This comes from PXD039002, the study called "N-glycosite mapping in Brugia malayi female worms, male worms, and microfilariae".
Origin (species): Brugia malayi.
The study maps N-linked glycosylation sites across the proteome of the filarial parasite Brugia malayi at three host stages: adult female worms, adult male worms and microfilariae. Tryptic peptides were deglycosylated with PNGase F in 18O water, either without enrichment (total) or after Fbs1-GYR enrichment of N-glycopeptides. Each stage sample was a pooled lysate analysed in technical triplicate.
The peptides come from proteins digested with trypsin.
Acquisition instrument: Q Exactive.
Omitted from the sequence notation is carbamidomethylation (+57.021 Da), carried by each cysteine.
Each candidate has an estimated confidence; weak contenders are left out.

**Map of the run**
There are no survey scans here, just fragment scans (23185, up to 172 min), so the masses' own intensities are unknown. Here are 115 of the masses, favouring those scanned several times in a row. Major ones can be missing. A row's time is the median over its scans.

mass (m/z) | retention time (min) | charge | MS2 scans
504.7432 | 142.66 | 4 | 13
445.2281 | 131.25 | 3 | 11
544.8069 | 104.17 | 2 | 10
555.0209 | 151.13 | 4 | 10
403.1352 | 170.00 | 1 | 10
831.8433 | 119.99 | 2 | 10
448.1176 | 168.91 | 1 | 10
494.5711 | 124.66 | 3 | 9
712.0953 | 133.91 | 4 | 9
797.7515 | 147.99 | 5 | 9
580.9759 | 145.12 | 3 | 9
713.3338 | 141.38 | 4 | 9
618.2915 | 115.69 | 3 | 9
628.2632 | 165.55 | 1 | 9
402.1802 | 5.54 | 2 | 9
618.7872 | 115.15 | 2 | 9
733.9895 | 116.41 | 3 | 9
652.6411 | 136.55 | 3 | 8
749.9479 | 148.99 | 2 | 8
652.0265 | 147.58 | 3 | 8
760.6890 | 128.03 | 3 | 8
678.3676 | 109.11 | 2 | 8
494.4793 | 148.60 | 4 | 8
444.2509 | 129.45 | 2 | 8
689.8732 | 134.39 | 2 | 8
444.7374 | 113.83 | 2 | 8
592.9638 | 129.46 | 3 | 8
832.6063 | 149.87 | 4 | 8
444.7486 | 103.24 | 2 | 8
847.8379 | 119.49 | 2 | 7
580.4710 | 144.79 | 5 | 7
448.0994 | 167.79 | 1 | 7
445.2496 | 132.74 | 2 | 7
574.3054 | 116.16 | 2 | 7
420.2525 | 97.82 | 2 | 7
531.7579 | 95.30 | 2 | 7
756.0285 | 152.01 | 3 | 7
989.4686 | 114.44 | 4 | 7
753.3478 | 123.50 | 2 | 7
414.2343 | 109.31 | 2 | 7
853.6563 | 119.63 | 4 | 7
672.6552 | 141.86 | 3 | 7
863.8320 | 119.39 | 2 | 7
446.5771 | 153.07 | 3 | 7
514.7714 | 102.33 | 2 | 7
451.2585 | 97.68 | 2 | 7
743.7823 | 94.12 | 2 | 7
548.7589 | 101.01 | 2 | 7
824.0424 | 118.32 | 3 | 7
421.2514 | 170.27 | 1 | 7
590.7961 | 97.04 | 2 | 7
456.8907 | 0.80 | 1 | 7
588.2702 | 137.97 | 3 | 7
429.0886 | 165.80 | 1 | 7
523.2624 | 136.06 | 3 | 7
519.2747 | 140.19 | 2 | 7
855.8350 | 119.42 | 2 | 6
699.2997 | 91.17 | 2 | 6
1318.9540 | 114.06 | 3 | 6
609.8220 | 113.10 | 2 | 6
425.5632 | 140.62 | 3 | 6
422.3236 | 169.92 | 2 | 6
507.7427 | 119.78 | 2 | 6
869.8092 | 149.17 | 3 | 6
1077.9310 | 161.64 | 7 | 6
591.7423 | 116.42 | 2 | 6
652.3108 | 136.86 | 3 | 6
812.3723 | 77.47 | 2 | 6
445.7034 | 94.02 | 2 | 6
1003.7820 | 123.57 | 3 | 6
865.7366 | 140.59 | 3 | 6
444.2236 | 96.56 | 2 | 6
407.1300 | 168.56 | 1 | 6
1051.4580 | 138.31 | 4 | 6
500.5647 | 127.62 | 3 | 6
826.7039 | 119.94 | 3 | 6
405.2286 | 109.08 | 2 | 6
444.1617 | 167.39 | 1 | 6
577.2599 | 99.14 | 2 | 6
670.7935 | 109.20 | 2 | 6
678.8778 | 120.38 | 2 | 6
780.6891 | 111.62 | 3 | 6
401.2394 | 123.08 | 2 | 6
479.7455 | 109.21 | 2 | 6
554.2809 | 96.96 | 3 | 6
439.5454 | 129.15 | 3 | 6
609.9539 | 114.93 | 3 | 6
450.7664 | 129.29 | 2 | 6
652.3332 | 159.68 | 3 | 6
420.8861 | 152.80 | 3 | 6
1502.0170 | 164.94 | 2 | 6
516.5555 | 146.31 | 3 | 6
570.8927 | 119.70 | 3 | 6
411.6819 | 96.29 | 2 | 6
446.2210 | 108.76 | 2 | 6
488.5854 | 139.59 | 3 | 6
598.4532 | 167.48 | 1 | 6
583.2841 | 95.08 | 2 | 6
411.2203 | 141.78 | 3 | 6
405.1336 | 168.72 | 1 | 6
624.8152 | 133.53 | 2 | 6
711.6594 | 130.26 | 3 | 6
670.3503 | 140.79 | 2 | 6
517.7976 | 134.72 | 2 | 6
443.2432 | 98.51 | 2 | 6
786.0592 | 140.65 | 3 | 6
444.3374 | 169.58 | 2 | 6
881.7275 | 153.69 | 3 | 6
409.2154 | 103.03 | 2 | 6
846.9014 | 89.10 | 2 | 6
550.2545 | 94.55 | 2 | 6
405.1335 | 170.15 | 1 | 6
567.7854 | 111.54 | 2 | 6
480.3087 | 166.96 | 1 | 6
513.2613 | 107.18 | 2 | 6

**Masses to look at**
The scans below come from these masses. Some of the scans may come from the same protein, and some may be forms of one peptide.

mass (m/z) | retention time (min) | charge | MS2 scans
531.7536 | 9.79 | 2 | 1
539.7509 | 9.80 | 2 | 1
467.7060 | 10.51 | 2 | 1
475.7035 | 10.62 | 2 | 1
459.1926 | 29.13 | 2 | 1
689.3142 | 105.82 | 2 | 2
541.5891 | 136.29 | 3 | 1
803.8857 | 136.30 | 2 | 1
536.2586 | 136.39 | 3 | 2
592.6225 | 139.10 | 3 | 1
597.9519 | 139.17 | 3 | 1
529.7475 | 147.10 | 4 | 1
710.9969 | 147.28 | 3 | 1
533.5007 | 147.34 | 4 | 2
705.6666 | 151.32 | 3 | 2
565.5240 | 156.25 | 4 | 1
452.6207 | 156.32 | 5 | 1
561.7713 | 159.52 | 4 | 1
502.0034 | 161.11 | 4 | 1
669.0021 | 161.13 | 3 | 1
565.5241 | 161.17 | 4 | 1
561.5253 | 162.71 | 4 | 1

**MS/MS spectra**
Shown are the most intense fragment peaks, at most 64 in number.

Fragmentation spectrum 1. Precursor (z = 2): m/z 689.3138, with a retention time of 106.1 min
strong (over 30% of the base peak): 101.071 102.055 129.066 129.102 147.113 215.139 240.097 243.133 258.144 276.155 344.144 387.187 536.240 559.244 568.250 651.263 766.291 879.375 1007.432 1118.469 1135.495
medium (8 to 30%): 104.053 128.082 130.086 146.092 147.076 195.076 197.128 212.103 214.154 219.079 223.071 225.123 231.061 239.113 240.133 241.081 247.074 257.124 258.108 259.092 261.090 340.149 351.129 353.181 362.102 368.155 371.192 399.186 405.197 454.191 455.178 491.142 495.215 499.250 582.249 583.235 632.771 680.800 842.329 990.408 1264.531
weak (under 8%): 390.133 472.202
Peak assignments: y1 at 147.113, y2 at 276.155, y3 at 405.197, y4 at 536.240, y5 at 651.263, y6 at 766.291, y7 at 879.375, y8 at 1007.432, y9 at 1135.495, y9^2 at 568.250, y10 at 1264.531, y10^2 at 632.771, b2 at 243.133, b3 at 371.192, b4 at 499.250, y1-18 at 129.102, y1-17 at 130.086, y2-18 at 258.144, y3-18 at 387.187, y8-17 at 990.408, y8-18^2 at 495.215, y9-17 at 1118.469, y9-18^2 at 559.244, b2-18 at 225.123, b3-18 at 353.181, a2 at 215.139, p-17^2 at 680.800, internal-DM-28 at 219.079, internal-DD at 231.061, internal-EQ-18 at 240.097, internal-EE-18 at 241.081, internal-DM at 247.074, internal-QQ at 257.124, internal-EQ at 258.108, internal-EE at 259.092, internal-ME at 261.090, internal-LDD at 344.144, internal-DDM at 362.102, internal-MEE at 390.133, internal-QLDD at 472.202, internal-DDME at 491.142, imm Q at 101.071, imm E at 102.055, imm M at 104.053
Matches:
- IEQQLDDMEEK (almost certain)

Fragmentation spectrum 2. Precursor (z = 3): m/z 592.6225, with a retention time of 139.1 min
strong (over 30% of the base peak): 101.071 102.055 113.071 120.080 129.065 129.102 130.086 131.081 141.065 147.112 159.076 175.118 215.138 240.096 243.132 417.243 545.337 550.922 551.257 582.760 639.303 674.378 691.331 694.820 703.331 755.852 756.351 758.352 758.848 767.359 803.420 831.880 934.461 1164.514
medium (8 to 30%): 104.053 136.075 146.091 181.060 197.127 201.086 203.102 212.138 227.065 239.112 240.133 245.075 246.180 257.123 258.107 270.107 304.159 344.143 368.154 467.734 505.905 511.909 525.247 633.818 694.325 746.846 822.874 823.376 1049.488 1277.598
Against scan 1, the neutral mass is about 398.23 Da heavier. Shared peaks include that scan's b2. Moved by the same mass: that scan's y1 to 545.337 (y4 here), y2 to 674.378 (y5 here), y3 to 803.420 (y6 here), y4 to 934.461 (y7 here), y5 to 1049.488 (y8 here).
Peak assignments: y1 at 175.118, y2 at 304.159, y3 at 417.243, y4 at 545.337, y5 at 674.378, y6 at 803.420, y7 at 934.461, y7^2 at 467.734, y8 at 1049.488, y8^2 at 525.247, y9 at 1164.514, y9^2 at 582.760, y10 at 1277.598, y10^2 at 639.303, y11^2 at 703.331, y12^2 at 767.359, y12^3 at 511.909, y13^2 at 831.880, b2 at 243.132, y11-18^2 at 694.325, y11-17^2 at 694.820, y12-18^2 at 758.352, y12-17^2 at 758.848, y13-18^2 at 822.874, a2 at 215.138, internal-EQ-18 at 240.096, internal-QQ at 257.123, internal-EQ at 258.107, internal-LDD at 344.143, imm Q at 101.071, imm E at 102.055, imm M at 104.053, y13-18^2 M+1 at 823.376
Matches:
- IEQQLDDMEEKLER (almost certain)

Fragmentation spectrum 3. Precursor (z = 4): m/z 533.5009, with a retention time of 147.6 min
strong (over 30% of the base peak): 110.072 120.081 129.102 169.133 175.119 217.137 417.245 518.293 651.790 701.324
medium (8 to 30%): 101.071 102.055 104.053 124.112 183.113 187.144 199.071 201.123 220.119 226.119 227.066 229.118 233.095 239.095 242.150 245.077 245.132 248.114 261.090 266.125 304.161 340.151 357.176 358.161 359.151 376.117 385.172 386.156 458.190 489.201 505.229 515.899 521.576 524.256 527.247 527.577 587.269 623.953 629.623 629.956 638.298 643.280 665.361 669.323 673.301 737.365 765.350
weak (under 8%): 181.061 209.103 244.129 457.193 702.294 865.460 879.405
Peak assignments: y1 at 175.119, y2 at 304.161, y5 at 702.294, y9^2 at 587.269, y10^2 at 651.790, y11^2 at 701.324, y12^2 at 765.350, y14^2 at 879.405, y15^3 at 629.623, y16^3 at 673.301, y16^4 at 505.229, b2 at 245.132, b4 at 489.201, y4-64 at 524.256, y5-64 at 638.298, y6-64 at 737.365, y7-64 at 865.460, y10-17^2 at 643.280, y11-64^2 at 669.323, a2 at 217.137, internal-EDL-18 at 340.151, internal-DLQ at 357.176, internal-EDL at 358.161, internal-MED at 376.117, imm Q at 101.071, imm E at 102.055, imm M at 104.053, imm H at 110.072, y15^3 M+1 at 629.956
Matches:
- LMEDLQVEEDKVNHM[Oxidation]ER (almost certain)

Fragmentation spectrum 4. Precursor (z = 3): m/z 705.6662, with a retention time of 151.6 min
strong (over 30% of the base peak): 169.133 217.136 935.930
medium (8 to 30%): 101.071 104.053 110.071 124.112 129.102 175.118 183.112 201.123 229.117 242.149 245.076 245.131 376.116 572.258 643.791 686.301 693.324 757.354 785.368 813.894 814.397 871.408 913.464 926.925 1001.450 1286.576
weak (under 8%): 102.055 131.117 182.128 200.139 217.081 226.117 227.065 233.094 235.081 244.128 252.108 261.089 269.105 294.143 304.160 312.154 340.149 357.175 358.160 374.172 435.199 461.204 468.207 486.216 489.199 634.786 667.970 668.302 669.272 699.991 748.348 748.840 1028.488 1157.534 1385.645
Compared with scan 3, this peptide measures about 16.00 Da lighter. The peaks in common include scan 3's b2, b4, y1 and y2. Moved by the same mass, divided by the ion's charge: that scan's y5 to 686.301, y10^2 to 643.791, y11^2 to 693.324, y12^2 to 757.354, y14^2 to 871.408.
Peak assignments: y1 at 175.118, y2 at 304.160, y3 at 435.199, y4 at 572.258, y5 at 686.301, y6 at 785.368, y7 at 913.464, y8 at 1028.488, y9 at 1157.534, y10 at 1286.576, y10^2 at 643.791, y11 at 1385.645, y11^2 at 693.324, y12^2 at 757.354, y13^2 at 813.894, y14^2 at 871.408, y15^2 at 935.930, y16^2 at 1001.450, y16^3 at 667.970, b2 at 245.131, b3 at 374.172, b4 at 489.199, y5-17 at 669.272, y10-18^2 at 634.786, y12-18^2 at 748.348, y12-17^2 at 748.840, y15-18^2 at 926.925, a2 at 217.136, a4 at 461.204, p-17^3 at 699.991, internal-DL-28 at 201.123, internal-ED-28 at 217.081, internal-ED-18 at 227.065, internal-DL at 229.117, internal-ME-28 at 233.094, internal-LQ at 242.149, internal-DK at 244.128, internal-ED at 245.076, internal-NH at 252.108, internal-ME at 261.089, internal-HM at 269.105, internal-EDL-18 at 340.149, internal-DLQ at 357.175, internal-EDL at 358.160, internal-MED at 376.116, internal-EDLQ at 486.216, imm Q at 101.071, imm E at 102.055, imm M at 104.053, imm H at 110.071, y16^3 M+1 at 668.302, y13^2 M+1 at 814.397
Matches:
- LMEDLQVEEDKVNHMER (almost certain)

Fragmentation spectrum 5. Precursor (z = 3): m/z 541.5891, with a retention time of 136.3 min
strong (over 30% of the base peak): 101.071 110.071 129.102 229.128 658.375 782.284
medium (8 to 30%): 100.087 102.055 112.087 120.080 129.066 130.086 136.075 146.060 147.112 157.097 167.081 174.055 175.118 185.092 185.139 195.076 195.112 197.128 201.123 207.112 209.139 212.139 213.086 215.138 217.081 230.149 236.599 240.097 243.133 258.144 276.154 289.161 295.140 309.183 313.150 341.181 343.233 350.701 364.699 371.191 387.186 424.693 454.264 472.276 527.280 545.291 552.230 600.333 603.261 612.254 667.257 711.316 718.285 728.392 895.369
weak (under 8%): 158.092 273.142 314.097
Peak assignments: y1 at 147.112, y2 at 276.154, y4 at 552.230, y5 at 667.257, y6 at 782.284, y7 at 895.369, b2 at 230.149, b3 at 343.233, b4 at 472.276, b5 at 600.333, b6 at 728.392, b6^2 at 364.699, y1-18 at 129.102, y1-17 at 130.086, y2-18 at 258.144, y3-18 at 387.186, y5-64 at 603.261, y6-64 at 718.285, b2-18 at 212.139, b4-18 at 454.264, internal-IEQ at 371.191, imm Q at 101.071, imm E at 102.055
Matches:
- TKIEQQLDDM[Oxidation]EEK (almost certain)

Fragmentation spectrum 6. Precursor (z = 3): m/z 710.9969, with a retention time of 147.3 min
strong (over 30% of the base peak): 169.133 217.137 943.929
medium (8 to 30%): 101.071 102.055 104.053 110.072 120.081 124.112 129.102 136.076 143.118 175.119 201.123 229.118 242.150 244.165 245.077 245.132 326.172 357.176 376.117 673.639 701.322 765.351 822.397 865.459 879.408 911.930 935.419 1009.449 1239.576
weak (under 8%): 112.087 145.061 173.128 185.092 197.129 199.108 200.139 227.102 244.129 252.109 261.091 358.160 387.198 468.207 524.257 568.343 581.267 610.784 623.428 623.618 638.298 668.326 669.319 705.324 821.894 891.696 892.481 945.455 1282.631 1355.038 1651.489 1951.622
Same neutral mass as scan 3, at another charge and at about the same time. Recurring here: that scan's b2, y1, y11^2, y12^2 and y14^2.
Peak assignments: y1 at 175.119, y11^2 at 701.322, y12^2 at 765.351, y13^2 at 821.894, y14^2 at 879.408, y15^2 at 943.929, y16^2 at 1009.449, b2 at 245.132, y3-64 at 387.198, y4-64 at 524.257, y5-64 at 638.298, y7-64 at 865.459, y15-64^2 at 911.930, y15-17^2 at 935.419, a2 at 217.137, p-17^3 at 705.324, internal-DLQ at 357.176, internal-EDL at 358.160, internal-MED at 376.117, imm Q at 101.071, imm E at 102.055, imm M at 104.053, imm H at 110.072, imm R-17 at 112.087, y13^2 M+1 at 822.397
Matches:
- LMEDLQVEEDKVNHM[Oxidation]ER (highly likely)

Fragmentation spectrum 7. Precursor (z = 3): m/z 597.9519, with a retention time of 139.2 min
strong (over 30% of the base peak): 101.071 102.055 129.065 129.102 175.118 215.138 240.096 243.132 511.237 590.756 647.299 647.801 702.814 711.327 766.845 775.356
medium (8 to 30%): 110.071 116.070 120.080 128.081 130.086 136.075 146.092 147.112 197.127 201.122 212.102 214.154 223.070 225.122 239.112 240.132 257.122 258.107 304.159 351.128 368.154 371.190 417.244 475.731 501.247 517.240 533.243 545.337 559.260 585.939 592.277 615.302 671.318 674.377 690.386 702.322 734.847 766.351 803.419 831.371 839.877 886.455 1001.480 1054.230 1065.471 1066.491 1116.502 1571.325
Relative to scan 2, the neutral mass is about 15.99 Da heavier. Shared peaks include scan 2's b2, y1, y2, y3, y4, y5 and y6. Moved by the same mass, divided by the ion's charge: that scan's y7^2 to 475.731, y8 to 1065.471, y8^2 to 533.243, y9^2 to 590.756, y10^2 to 647.299.
Peak assignments: y1 at 175.118, y2 at 304.159, y3 at 417.244, y4 at 545.337, y5 at 674.377, y6 at 803.419, y7^2 at 475.731, y8 at 1065.471, y8^2 at 533.243, y9^2 at 590.756, y10^2 at 647.299, y11^2 at 711.327, y12^2 at 775.356, y12^3 at 517.240, y13^2 at 839.877, b2 at 243.132, b3 at 371.190, y7-64 at 886.455, y8-64 at 1001.480, y8-64^2 at 501.247, y9-64 at 1116.502, y10-64^2 at 615.302, y11-18^2 at 702.322, y11-17^2 at 702.814, y12-18^2 at 766.351, y12-17^2 at 766.845, y13-17^2 at 831.371, b2-18 at 225.122, a2 at 215.138, p-17^3 at 592.277, internal-EQ-18 at 240.096, internal-QQ at 257.122, internal-EQ at 258.107, imm Q at 101.071, imm E at 102.055, y10^2 M+1 at 647.801
Matches:
- IEQQLDDM[Oxidation]EEKLER (almost certain)

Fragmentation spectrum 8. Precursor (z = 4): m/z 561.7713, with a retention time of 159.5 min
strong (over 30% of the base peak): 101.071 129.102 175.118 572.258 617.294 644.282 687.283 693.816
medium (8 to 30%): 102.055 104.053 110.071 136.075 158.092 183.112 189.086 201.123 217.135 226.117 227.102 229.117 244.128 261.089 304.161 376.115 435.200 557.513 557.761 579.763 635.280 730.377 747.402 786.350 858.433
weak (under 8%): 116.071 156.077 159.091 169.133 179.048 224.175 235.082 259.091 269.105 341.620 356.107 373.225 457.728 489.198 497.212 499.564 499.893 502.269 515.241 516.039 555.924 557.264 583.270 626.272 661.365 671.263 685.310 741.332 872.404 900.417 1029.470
Relative to scan 4, this peptide measures about 129.08 Da heavier. Recurring here: scan 4's y1, y2, y3 and y4.
Peak assignments: y1 at 175.118, y2 at 304.161, y3 at 435.200, y4 at 572.258, y5 at 687.283, y6 at 786.350, y7^2 at 457.728, y8 at 1029.470, y8^2 at 515.241, y9^2 at 579.763, y10^2 at 644.282, y11^2 at 693.816, b3 at 373.225, b4 at 502.269, b5 at 617.294, b6 at 730.377, b7 at 858.433, y1-17 at 158.092, y10-18^2 at 635.280, y11-17^2 at 685.310, b2-18 at 224.175, p-18^4 at 557.264, p-17^4 at 557.513, internal-DL-28 at 201.123, internal-DL at 229.117, internal-DK at 244.128, internal-EE at 259.091, internal-ME at 261.089, internal-HM at 269.105, internal-MED at 376.115, internal-LMED at 489.198, imm Q at 101.071, imm E at 102.055, imm M at 104.053, imm H at 110.071, p-17^4 M+1 at 557.761
Matches:
- KLMEDLQVEEDKVN[Deamidated]HMER (almost certain)

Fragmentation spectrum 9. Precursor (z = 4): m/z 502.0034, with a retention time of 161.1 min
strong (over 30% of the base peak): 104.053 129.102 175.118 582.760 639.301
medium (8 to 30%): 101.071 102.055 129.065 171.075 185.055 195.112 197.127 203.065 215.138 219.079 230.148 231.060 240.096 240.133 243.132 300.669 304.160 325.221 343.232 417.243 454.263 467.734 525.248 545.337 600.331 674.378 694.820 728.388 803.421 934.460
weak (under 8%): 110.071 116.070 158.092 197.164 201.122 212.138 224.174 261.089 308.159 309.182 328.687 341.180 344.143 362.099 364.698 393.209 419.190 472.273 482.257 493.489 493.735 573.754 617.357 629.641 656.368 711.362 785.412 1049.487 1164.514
Relative to scan 2, the neutral mass is about 229.14 Da heavier. Recurring here: that scan's y6, y7, y7^2, y8, y8^2, y9, y9^2 and y10^2. Shifted by that mass: scan 2's b2 to 472.273 (b4 here).
Peak assignments: y1 at 175.118, y2 at 304.160, y3 at 417.243, y4 at 545.337, y5 at 674.378, y6 at 803.421, y7 at 934.460, y7^2 at 467.734, y8 at 1049.487, y8^2 at 525.248, y9 at 1164.514, y9^2 at 582.760, y10^2 at 639.301, b2 at 230.148, b3 at 343.232, b4 at 472.273, b5 at 600.331, b5^2 at 300.669, b6 at 728.388, b6^2 at 364.698, y1-17 at 158.092, y5-18 at 656.368, y5-18^2 at 328.687, y6-18 at 785.412, y6-18^2 at 393.209, y9-18^2 at 573.754, y11-17^2 at 694.820, b2-18 at 212.138, b3-18 at 325.221, b4-18 at 454.263, b6-17 at 711.362, internal-DD-28 at 203.065, internal-IE-28 at 215.138, internal-DD at 231.060, internal-IE at 243.132, internal-ME at 261.089, internal-LDD at 344.143, internal-DDM at 362.099, imm Q at 101.071, imm E at 102.055, imm M at 104.053
Matches:
- TKIEQQLDDMEEKLER (almost certain)

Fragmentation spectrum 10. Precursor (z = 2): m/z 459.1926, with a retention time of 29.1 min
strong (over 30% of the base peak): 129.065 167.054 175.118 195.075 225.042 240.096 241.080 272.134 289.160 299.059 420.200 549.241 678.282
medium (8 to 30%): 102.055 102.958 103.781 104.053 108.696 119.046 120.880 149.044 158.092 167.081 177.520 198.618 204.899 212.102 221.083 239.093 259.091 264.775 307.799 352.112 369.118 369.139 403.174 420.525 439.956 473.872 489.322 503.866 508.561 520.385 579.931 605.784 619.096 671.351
Peak assignments: y1 at 175.118, y2 at 289.160, y3 at 420.200, y4 at 549.241, y5 at 678.282, b2 at 240.096, b3 at 369.139, y1-17 at 158.092, y2-17 at 272.134, y3-17 at 403.174, b3-17 at 352.112, a2 at 212.102, internal-EE-18 at 241.080, internal-EE at 259.091, imm E at 102.055, imm M at 104.053
Matches:
- [Gln->pyro-Glu]-QQEEMNR (almost certain)

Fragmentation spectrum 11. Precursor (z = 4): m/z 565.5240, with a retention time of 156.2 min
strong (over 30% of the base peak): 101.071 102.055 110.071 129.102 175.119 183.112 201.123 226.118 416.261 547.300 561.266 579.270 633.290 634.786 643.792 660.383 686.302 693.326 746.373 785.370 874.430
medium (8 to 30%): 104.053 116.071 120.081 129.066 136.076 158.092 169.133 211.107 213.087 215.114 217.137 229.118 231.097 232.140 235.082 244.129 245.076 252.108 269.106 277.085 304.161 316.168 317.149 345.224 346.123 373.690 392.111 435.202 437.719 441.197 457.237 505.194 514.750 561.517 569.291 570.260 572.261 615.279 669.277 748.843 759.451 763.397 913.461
Relative to scan 8, the neutral mass is about 15.01 Da heavier. Recurring here: scan 8's y1, y2, y3 and y4.
Peak assignments: y1 at 175.119, y2 at 304.161, y3 at 435.202, y4 at 572.261, y5 at 686.302, y6 at 785.370, y7 at 913.461, y7^2 at 457.237, y8^2 at 514.750, y9^2 at 579.270, y10^2 at 643.792, y11^2 at 693.326, b5 at 633.290, b5^2 at 317.149, b6 at 746.373, b6^2 at 373.690, b7 at 874.430, b7^2 at 437.719, y1-17 at 158.092, y5-17 at 669.277, y9-18^2 at 570.260, y10-18^2 at 634.786, y12-17^2 at 748.843, b5-64 at 569.291, b5-18 at 615.279, p-17^4 at 561.266, internal-DL-28 at 201.123, internal-DL at 229.118, internal-DK at 244.129, internal-ED at 245.076, internal-NH at 252.108, internal-HM at 269.106, internal-M[Oxidation]E at 277.085, internal-M[Oxidation]ED at 392.111, internal-LM[Oxidation]ED at 505.194, imm Q at 101.071, imm E at 102.055, imm M at 104.053, imm H at 110.071, p-17^4 M+1 at 561.517
Matches:
- KLM[Oxidation]EDLQVEEDKVNHMER (almost certain)

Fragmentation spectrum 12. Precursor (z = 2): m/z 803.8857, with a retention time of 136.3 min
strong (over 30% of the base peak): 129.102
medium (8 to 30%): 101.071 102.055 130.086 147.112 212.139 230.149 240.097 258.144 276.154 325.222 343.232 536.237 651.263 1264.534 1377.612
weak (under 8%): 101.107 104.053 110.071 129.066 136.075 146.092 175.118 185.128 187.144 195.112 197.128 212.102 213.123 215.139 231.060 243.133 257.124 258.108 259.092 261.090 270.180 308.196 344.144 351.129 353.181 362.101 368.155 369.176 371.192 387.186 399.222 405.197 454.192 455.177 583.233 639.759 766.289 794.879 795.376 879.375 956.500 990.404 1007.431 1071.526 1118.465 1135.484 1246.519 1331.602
Compared with scan 5, the neutral mass is about 15.99 Da lighter. The peaks in common include scan 5's b2, b3, y1 and y2. Shifted by that mass: that scan's y4 to 536.237, y5 to 651.263, y6 to 766.289, y7 to 879.375.
Peak assignments: y1 at 147.112, y2 at 276.154, y3 at 405.197, y4 at 536.237, y5 at 651.263, y6 at 766.289, y7 at 879.375, y8 at 1007.431, y9 at 1135.484, y10 at 1264.534, y11 at 1377.612, b2 at 230.149, b3 at 343.232, b8 at 956.500, b9 at 1071.526, b11 at 1331.602, y1-18 at 129.102, y1-17 at 130.086, y2-18 at 258.144, y3-18 at 387.186, y8-17 at 990.404, y9-17 at 1118.465, y10-18 at 1246.519, b2-18 at 212.139, b2-17 at 213.123, b3-18 at 325.222, p-18^2 at 794.879, p-17^2 at 795.376, internal-IE-28 at 215.139, internal-DD at 231.060, internal-EQ-18 at 240.097, internal-IE at 243.133, internal-QQ at 257.124, internal-EQ at 258.108, internal-EE at 259.092, internal-ME at 261.090, internal-LDD at 344.144, internal-IEQ-18 at 353.181, internal-DDM at 362.101, internal-IEQ at 371.192, imm Q at 101.071, imm K at 101.107, imm E at 102.055, imm M at 104.053
Matches:
- TKIEQQLDDMEEK (almost certain)

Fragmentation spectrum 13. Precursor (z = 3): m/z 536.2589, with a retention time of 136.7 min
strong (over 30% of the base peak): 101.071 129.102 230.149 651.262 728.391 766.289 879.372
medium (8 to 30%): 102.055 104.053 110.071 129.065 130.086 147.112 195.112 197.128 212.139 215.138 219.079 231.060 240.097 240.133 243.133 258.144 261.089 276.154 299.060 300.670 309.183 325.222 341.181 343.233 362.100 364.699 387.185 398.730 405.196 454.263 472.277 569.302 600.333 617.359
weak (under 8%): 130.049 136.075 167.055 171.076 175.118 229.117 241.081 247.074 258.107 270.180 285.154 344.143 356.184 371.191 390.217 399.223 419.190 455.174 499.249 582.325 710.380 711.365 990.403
Same neutral mass as scan 12, at another charge and at about the same time. Shared peaks include that scan's b2, b3, y1, y2, y3, y5, y6 and y7.
Peak assignments: y1 at 147.112, y2 at 276.154, y3 at 405.196, y5 at 651.262, y6 at 766.289, y7 at 879.372, b2 at 230.149, b3 at 343.233, b4 at 472.277, b5 at 600.333, b5^2 at 300.670, b6 at 728.391, b6^2 at 364.699, y1-18 at 129.102, y1-17 at 130.086, y2-18 at 258.144, y3-18 at 387.185, y8-17 at 990.403, b2-18 at 212.139, b3-18 at 325.222, b4-18 at 454.263, b5-18 at 582.325, b6-18 at 710.380, b6-17 at 711.365, b6-17^2 at 356.184, internal-IE-28 at 215.138, internal-DM-28 at 219.079, internal-LD at 229.117, internal-DD at 231.060, internal-EQ-18 at 240.097, internal-IE at 243.133, internal-DM at 247.074, internal-EQ at 258.107, internal-ME at 261.089, internal-LDD at 344.143, internal-DDM at 362.100, internal-IEQ at 371.191, internal-IEQQ at 499.249, imm Q at 101.071, imm E at 102.055, imm M at 104.053
Matches:
- TKIEQQLDDMEEK (almost certain)

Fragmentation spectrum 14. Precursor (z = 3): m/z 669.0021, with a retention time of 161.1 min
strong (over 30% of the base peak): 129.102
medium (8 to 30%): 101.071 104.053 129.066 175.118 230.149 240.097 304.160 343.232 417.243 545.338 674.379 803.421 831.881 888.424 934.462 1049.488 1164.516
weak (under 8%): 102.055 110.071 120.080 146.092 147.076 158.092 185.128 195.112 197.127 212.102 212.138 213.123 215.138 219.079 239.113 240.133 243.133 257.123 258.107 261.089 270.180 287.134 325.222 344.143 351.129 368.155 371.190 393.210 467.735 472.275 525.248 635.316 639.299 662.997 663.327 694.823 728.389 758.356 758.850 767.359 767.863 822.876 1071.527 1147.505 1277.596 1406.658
Same neutral mass as scan 9, in a different charge state and at about the same time. Shared peaks include that scan's y5, y6, y7, y7^2, y8, y8^2, y9 and y10^2.
Peak assignments: y1 at 175.118, y2 at 304.160, y3 at 417.243, y4 at 545.338, y5 at 674.379, y6 at 803.421, y7 at 934.462, y7^2 at 467.735, y8 at 1049.488, y8^2 at 525.248, y9 at 1164.516, y10 at 1277.596, y10^2 at 639.299, y12^2 at 767.359, y13^2 at 831.881, y14^2 at 888.424, y15^3 at 635.316, b2 at 230.149, b3 at 343.232, b4 at 472.275, b6 at 728.389, b9 at 1071.527, y1-17 at 158.092, y2-17 at 287.134, y6-18^2 at 393.210, y11-17^2 at 694.823, y12-18^2 at 758.356, y12-17^2 at 758.850, y13-18^2 at 822.876, b2-18 at 212.138, b2-17 at 213.123, b3-18 at 325.222, p-18^3 at 662.997, p-17^3 at 663.327, internal-IE-28 at 215.138, internal-EQ-18 at 240.097, internal-IE at 243.133, internal-QQ at 257.123, internal-EQ at 258.107, internal-ME at 261.089, internal-LDD at 344.143, internal-IEQ at 371.190, imm Q at 101.071, imm E at 102.055, imm M at 104.053, y12^2 M+1 at 767.863
Matches:
- TKIEQQLDDMEEKLER (almost certain)

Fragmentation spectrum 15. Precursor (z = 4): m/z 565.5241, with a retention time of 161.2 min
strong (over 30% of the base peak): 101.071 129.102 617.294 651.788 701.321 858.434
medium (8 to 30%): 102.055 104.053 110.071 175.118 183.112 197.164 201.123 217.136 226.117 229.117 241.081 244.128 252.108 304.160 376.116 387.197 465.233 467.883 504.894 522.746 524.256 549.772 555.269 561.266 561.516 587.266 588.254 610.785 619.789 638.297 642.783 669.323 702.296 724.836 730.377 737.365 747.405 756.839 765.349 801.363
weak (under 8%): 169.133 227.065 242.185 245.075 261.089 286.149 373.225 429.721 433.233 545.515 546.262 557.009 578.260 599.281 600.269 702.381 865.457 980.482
Compared with scan 3, the neutral mass is about 128.09 Da heavier. Recurring here: scan 3's y1, y2, y5, y9^2, y10^2, y11^2 and y12^2. Shifted by that mass: scan 3's b2 to 373.225 (b3 here), b4 to 617.294 (b5 here).
Peak assignments: y1 at 175.118, y2 at 304.160, y4 at 588.254, y5 at 702.296, y6 at 801.363, y7^2 at 465.233, y8^2 at 522.746, y9^2 at 587.266, y10^2 at 651.788, y11^2 at 701.321, y11^3 at 467.883, y12^2 at 765.349, b2 at 242.185, b3 at 373.225, b5 at 617.294, b6 at 730.377, b7 at 858.434, b7^2 at 429.721, y2-18 at 286.149, y3-64 at 387.197, y4-64 at 524.256, y5-64 at 638.297, y6-64 at 737.365, y7-64 at 865.457, y7-64^2 at 433.233, y8-64 at 980.482, y9-64^2 at 555.269, y9-18^2 at 578.260, y10-64^2 at 619.789, y10-18^2 at 642.783, y11-64^2 at 669.323, y12-17^2 at 756.839, b5-18 at 599.281, b5-17 at 600.269, a6 at 702.381, p-17^4 at 561.266, internal-DL-28 at 201.123, internal-ED-18 at 227.065, internal-DL at 229.117, internal-DK at 244.128, internal-ED at 245.075, internal-NH at 252.108, internal-ME at 261.089, internal-MED at 376.116, imm Q at 101.071, imm E at 102.055, imm M at 104.053, imm H at 110.071, p-17^4 M+1 at 561.516
Matches:
- KLMEDLQVEEDKVNHM[Oxidation]ER (almost certain)

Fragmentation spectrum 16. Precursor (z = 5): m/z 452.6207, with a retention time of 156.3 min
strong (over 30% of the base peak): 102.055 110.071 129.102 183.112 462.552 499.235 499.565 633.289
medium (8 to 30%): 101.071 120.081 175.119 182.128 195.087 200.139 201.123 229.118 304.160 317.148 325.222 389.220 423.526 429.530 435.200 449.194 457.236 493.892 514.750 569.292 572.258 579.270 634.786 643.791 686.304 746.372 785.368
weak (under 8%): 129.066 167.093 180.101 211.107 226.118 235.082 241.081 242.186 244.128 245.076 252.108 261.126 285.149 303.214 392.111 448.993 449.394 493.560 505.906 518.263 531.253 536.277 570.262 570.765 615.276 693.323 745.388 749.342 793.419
The same neutral mass as scan 15, at another charge, but 5 min earlier. A modification may sit on another residue here, which would move the fragments between the two sites. Recurring here: that scan's b2, y1 and y2.
Peak assignments: y1 at 175.119, y2 at 304.160, y3 at 435.200, y4 at 572.258, y5 at 686.304, y6 at 785.368, y7^2 at 457.236, y8^2 at 514.750, y9^2 at 579.270, y10^2 at 643.791, y10^3 at 429.530, y11^2 at 693.323, y11^3 at 462.552, b2 at 242.186, b3 at 389.220, b4 at 518.263, b5 at 633.289, b5^2 at 317.148, b6 at 746.372, y9-18^2 at 570.262, y10-18^2 at 634.786, b3-64 at 325.222, b5-64 at 569.292, b5-18 at 615.276, internal-DL-28 at 201.123, internal-DL at 229.118, internal-DK at 244.128, internal-ED at 245.076, internal-NH at 252.108, internal-LM[Oxidation] at 261.126, internal-M[Oxidation]ED at 392.111, imm Q at 101.071, imm E at 102.055, imm H at 110.071, y9-18^2 M+1 at 570.765
Matches:
- KLM[Oxidation]EDLQVEEDKVNHMER (almost certain)

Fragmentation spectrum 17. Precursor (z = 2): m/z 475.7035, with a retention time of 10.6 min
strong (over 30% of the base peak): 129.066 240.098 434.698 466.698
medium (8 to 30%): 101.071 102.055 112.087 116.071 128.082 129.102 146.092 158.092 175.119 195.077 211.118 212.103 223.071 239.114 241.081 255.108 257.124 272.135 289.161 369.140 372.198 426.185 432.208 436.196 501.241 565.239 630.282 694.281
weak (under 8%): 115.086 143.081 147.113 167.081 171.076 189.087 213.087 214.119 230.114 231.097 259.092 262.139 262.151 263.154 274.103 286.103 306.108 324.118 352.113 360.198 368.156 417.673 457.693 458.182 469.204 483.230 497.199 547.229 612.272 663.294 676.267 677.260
Peak assignments: y1 at 175.119, y2 at 289.161, y3 at 436.196, y4 at 565.239, y5 at 694.281, b2 at 257.124, y1-17 at 158.092, y2-17 at 272.135, y3-64 at 372.198, y4-64 at 501.241, y4-18 at 547.229, y5-64 at 630.282, y5-18 at 676.267, y5-17 at 677.260, b2-18 at 239.114, b2-17 at 240.098, b3-18 at 368.156, b3-17 at 369.140, b4-18 at 497.199, a1 at 101.071, p-18^2 at 466.698, internal-EE-28 at 231.097, internal-EE-18 at 241.081, internal-EE at 259.092, imm E at 102.055, imm R-17 at 112.087
Matches:
- QQEEM[Oxidation]NR (almost certain)

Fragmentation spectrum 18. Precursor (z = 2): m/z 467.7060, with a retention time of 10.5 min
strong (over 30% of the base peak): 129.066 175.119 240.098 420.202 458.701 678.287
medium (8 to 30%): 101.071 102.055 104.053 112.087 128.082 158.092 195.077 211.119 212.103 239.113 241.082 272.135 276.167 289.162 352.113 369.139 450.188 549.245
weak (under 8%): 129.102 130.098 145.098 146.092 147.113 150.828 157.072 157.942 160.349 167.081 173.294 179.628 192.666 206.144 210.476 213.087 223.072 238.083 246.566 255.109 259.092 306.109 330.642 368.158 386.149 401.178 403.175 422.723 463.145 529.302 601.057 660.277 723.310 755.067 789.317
Compared with scan 17, this peptide measures about 16.00 Da lighter. The peaks in common include scan 17's y1 and y2. Shifted by that mass: that scan's y3 to 420.202, y4 to 549.245, y5 to 678.287.
Peak assignments: y1 at 175.119, y2 at 289.162, y3 at 420.202, y4 at 549.245, y5 at 678.287, y1-17 at 158.092, y2-17 at 272.135, y3-17 at 403.175, y5-18 at 660.277, y5-18^2 at 330.642, y6-17 at 789.317, b2-18 at 239.113, b2-17 at 240.098, b3-18 at 368.158, b3-17 at 369.139, a1 at 101.071, p-18^2 at 458.701, internal-EE-18 at 241.082, internal-EE at 259.092, imm E at 102.055, imm M at 104.053, imm R-17 at 112.087
Matches:
- QQEEMNR (almost certain)

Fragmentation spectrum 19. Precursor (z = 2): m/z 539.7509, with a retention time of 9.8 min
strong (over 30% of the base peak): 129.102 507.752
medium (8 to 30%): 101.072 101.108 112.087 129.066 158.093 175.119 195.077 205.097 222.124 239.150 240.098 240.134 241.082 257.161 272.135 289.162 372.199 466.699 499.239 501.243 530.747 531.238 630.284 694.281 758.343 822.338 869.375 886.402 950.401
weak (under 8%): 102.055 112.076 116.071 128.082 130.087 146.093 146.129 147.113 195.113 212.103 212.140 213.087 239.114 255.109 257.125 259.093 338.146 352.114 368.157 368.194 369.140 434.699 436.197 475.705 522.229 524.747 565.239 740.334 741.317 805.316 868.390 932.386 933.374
Against scan 17, this peptide measures about 128.09 Da heavier. Recurring here: scan 17's y1, y2, y3, y4 and y5.
Peak assignments: y1 at 175.119, y2 at 289.162, y3 at 436.197, y4 at 565.239, y5 at 694.281, y6 at 822.338, y7 at 950.401, y7^2 at 475.705, b2 at 257.161, y1-17 at 158.093, y2-17 at 272.135, y3-64 at 372.199, y4-64 at 501.243, y5-64 at 630.284, y6-64 at 758.343, y6-17 at 805.316, y7-64 at 886.402, y7-18 at 932.386, y7-17 at 933.374, y7-18^2 at 466.699, b2-18 at 239.150, b2-17 at 240.134, b3-17 at 368.194, a1 at 101.108, p-64^2 at 507.752, p-18^2 at 530.747, p-17^2 at 531.238, imm Q at 101.072, imm E at 102.055, imm R-17 at 112.087
Matches:
- KQQEEM[Oxidation]NR (almost certain)

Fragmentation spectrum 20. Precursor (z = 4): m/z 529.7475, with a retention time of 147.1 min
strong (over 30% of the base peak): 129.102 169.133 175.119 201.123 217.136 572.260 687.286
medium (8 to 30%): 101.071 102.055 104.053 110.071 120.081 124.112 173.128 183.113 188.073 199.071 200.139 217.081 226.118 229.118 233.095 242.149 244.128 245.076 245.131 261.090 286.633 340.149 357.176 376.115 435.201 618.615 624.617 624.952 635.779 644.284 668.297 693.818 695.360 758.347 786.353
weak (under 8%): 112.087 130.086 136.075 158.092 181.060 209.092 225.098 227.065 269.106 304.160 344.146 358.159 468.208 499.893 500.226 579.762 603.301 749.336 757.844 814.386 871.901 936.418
Compared with scan 4, this peptide measures about 0.98 Da heavier. Shared peaks include that scan's b2, y1, y2, y3 and y4. Moved by the same mass, divided by the ion's charge: scan 4's y5 to 687.286, y6 to 786.353, y10^2 to 644.284, y11^2 to 693.818, y12^2 to 757.844.
Peak assignments: y1 at 175.119, y2 at 304.160, y3 at 435.201, y4 at 572.260, y4^2 at 286.633, y5 at 687.286, y5^2 at 344.146, y6 at 786.353, y9^2 at 579.762, y10^2 at 644.284, y11^2 at 693.818, y12^2 at 757.844, y13^2 at 814.386, y14^2 at 871.901, y15^2 at 936.418, y15^3 at 624.617, y16^3 at 668.297, b2 at 245.131, y1-17 at 158.092, y12-17^2 at 749.336, a2 at 217.136, internal-DL-28 at 201.123, internal-ED-28 at 217.081, internal-ED-18 at 227.065, internal-DL at 229.118, internal-ME-28 at 233.095, internal-LQ at 242.149, internal-DK at 244.128, internal-ED at 245.076, internal-ME at 261.090, internal-HM at 269.106, internal-EDL-18 at 340.149, internal-DLQ at 357.176, internal-EDL at 358.159, internal-MED at 376.115, imm Q at 101.071, imm E at 102.055, imm M at 104.053, imm H at 110.071, imm R-17 at 112.087, y15^3 M+1 at 624.952, y12^2 M+1 at 758.347
Matches:
- LMEDLQVEEDKVN[Deamidated]HMER (almost certain)

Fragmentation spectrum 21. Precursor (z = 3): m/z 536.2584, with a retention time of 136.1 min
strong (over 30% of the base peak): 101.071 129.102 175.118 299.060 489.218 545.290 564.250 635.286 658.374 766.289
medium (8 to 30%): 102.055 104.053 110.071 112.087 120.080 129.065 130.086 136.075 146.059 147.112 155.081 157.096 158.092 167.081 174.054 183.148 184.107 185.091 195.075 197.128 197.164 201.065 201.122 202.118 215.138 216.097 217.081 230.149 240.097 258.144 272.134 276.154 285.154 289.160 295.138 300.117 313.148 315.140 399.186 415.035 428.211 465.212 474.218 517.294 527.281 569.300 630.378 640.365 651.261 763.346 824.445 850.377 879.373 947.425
Same precursor as scan 13. Shared peaks include scan 13's b2, y1, y2, y5, y6 and y7.
Peak assignments: y1 at 147.112, y2 at 276.154, y5 at 651.261, y6 at 766.289, y7 at 879.373, b2 at 230.149, y1-18 at 129.102, y1-17 at 130.086, y2-18 at 258.144, b7-17 at 824.445, imm Q at 101.071, imm E at 102.055, imm M at 104.053
Matches:
- TKIEQQLDDMEEK (highly likely)

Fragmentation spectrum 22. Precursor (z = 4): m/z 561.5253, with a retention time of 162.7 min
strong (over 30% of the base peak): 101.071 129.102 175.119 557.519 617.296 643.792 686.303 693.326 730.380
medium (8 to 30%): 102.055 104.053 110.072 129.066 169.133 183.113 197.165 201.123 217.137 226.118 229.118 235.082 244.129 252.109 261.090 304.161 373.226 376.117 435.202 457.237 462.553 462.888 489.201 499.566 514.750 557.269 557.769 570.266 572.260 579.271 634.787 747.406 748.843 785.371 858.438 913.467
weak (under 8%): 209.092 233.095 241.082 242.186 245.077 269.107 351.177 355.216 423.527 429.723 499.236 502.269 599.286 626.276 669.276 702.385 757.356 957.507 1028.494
Compared with scan 8, the neutral mass is about 0.98 Da lighter. Recurring here: scan 8's b4, b5, b6, b7, y1, y2, y3 and y4. Shifted by that mass, divided by the ion's charge: scan 8's y5 to 686.303, y6 to 785.371, y7^2 to 457.237, y8 to 1028.494, y8^2 to 514.750.
Peak assignments: y1 at 175.119, y2 at 304.161, y3 at 435.202, y4 at 572.260, y5 at 686.303, y6 at 785.371, y7 at 913.467, y7^2 at 457.237, y8 at 1028.494, y8^2 at 514.750, y9^2 at 579.271, y10^2 at 643.792, y11^2 at 693.326, y11^3 at 462.553, y12^2 at 757.356, b2 at 242.186, b3 at 373.226, b4 at 502.269, b5 at 617.296, b6 at 730.380, b7 at 858.438, b7^2 at 429.723, b8 at 957.507, y5-17 at 669.276, y9-18^2 at 570.266, y10-18^2 at 634.787, y12-17^2 at 748.843, b3-18 at 355.216, b5-18 at 599.286, a6 at 702.385, p-17^4 at 557.269, internal-DL-28 at 201.123, internal-DL at 229.118, internal-ME-28 at 233.095, internal-DK at 244.129, internal-ED at 245.077, internal-NH at 252.109, internal-ME at 261.090, internal-HM at 269.107, internal-VNH at 351.177, internal-MED at 376.117, internal-LMED at 489.201, imm Q at 101.071, imm E at 102.055, imm M at 104.053, imm H at 110.072, y11^3 M+1 at 462.888, p-17^4 M+1 at 557.519, p-17^4 M+2 at 557.769
Matches:
- KLMEDLQVEEDKVNHMER (almost certain)

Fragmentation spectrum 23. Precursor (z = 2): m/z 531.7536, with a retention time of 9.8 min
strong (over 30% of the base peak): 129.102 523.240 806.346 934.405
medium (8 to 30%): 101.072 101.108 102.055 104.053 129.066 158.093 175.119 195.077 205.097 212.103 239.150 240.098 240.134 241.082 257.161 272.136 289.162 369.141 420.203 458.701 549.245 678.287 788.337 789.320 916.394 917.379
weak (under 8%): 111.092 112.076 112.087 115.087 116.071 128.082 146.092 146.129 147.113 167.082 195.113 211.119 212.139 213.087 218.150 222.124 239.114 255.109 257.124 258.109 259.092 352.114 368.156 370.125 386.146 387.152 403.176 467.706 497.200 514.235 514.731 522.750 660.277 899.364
Relative to scan 19, this peptide measures about 15.99 Da lighter. Recurring here: that scan's b2, y1 and y2. Shifted by that mass: scan 19's y3 to 420.203, y4 to 549.245, y5 to 678.287, y6 to 806.346, y7 to 934.405.
Peak assignments: y1 at 175.119, y2 at 289.162, y3 at 420.203, y4 at 549.245, y5 at 678.287, y6 at 806.346, y7 at 934.405, y7^2 at 467.706, b2 at 257.161, y1-17 at 158.093, y2-17 at 272.136, y3-17 at 403.176, y5-18 at 660.277, y6-18 at 788.337, y6-17 at 789.320, y7-18 at 916.394, y7-17 at 917.379, y7-18^2 at 458.701, b2-18 at 239.150, b2-17 at 240.134, a1 at 101.108, p-18^2 at 522.750, p-17^2 at 523.240, internal-QE-18 at 240.098, internal-EE-18 at 241.082, internal-QQ at 257.124, internal-QE at 258.109, internal-EE at 259.092, internal-QEE-18 at 369.141, internal-QEE at 387.152, imm Q at 101.072, imm E at 102.055, imm M at 104.053, imm R-17 at 112.087
Matches:
- KQQEEMNR (almost certain)

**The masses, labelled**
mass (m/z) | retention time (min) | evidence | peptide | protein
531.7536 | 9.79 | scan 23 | KQQEEMNR | Bma-myo-3
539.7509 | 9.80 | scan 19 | KQQEEM[Oxidation]NR | Bma-myo-3
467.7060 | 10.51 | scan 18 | QQEEMNR | Bma-myo-3
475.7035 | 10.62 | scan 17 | QQEEM[Oxidation]NR | Bma-myo-3
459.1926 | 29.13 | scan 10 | [Gln->pyro-Glu]-QQEEMNR | Bma-myo-3
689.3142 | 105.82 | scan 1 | IEQQLDDMEEK | Bma-myo-3
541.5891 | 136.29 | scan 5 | TKIEQQLDDM[Oxidation]EEK | Bma-myo-3
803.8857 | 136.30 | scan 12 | TKIEQQLDDMEEK | Bma-myo-3
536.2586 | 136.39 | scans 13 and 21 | TKIEQQLDDMEEK | Bma-myo-3
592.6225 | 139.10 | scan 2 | IEQQLDDMEEKLER | Bma-myo-3
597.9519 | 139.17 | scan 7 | IEQQLDDM[Oxidation]EEKLER | Bma-myo-3
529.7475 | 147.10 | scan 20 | LMEDLQVEEDKVN[Deamidated]HMER | Bma-myo-3
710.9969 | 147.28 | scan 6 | LMEDLQVEEDKVNHM[Oxidation]ER | Bma-myo-3
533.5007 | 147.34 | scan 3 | LMEDLQVEEDKVNHM[Oxidation]ER | Bma-myo-3
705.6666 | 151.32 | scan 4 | LMEDLQVEEDKVNHMER | Bma-myo-3
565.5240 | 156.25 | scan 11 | KLM[Oxidation]EDLQVEEDKVNHMER | Bma-myo-3
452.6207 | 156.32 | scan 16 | KLM[Oxidation]EDLQVEEDKVNHMER | Bma-myo-3
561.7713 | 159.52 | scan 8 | KLMEDLQVEEDKVN[Deamidated]HMER | Bma-myo-3
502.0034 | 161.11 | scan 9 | TKIEQQLDDMEEKLER | Bma-myo-3
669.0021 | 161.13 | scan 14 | TKIEQQLDDMEEKLER | Bma-myo-3
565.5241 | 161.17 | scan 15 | KLMEDLQVEEDKVNHM[Oxidation]ER | Bma-myo-3
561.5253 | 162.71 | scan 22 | KLMEDLQVEEDKVNHMER | Bma-myo-3

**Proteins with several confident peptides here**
- Scans 1, 2, 3, 4, 5, 6, 7, 8, 9, 10, 11, 12, 13, 14, 15, 16, 17, 18, 19, 20, 21, 22 and 23: 8 peptides of BMA-MYO-3 (Bma-myo-3, A0A1P6BIP7). These scans cover residues 1011-1036 and 1039-1054 of its 1965 residues.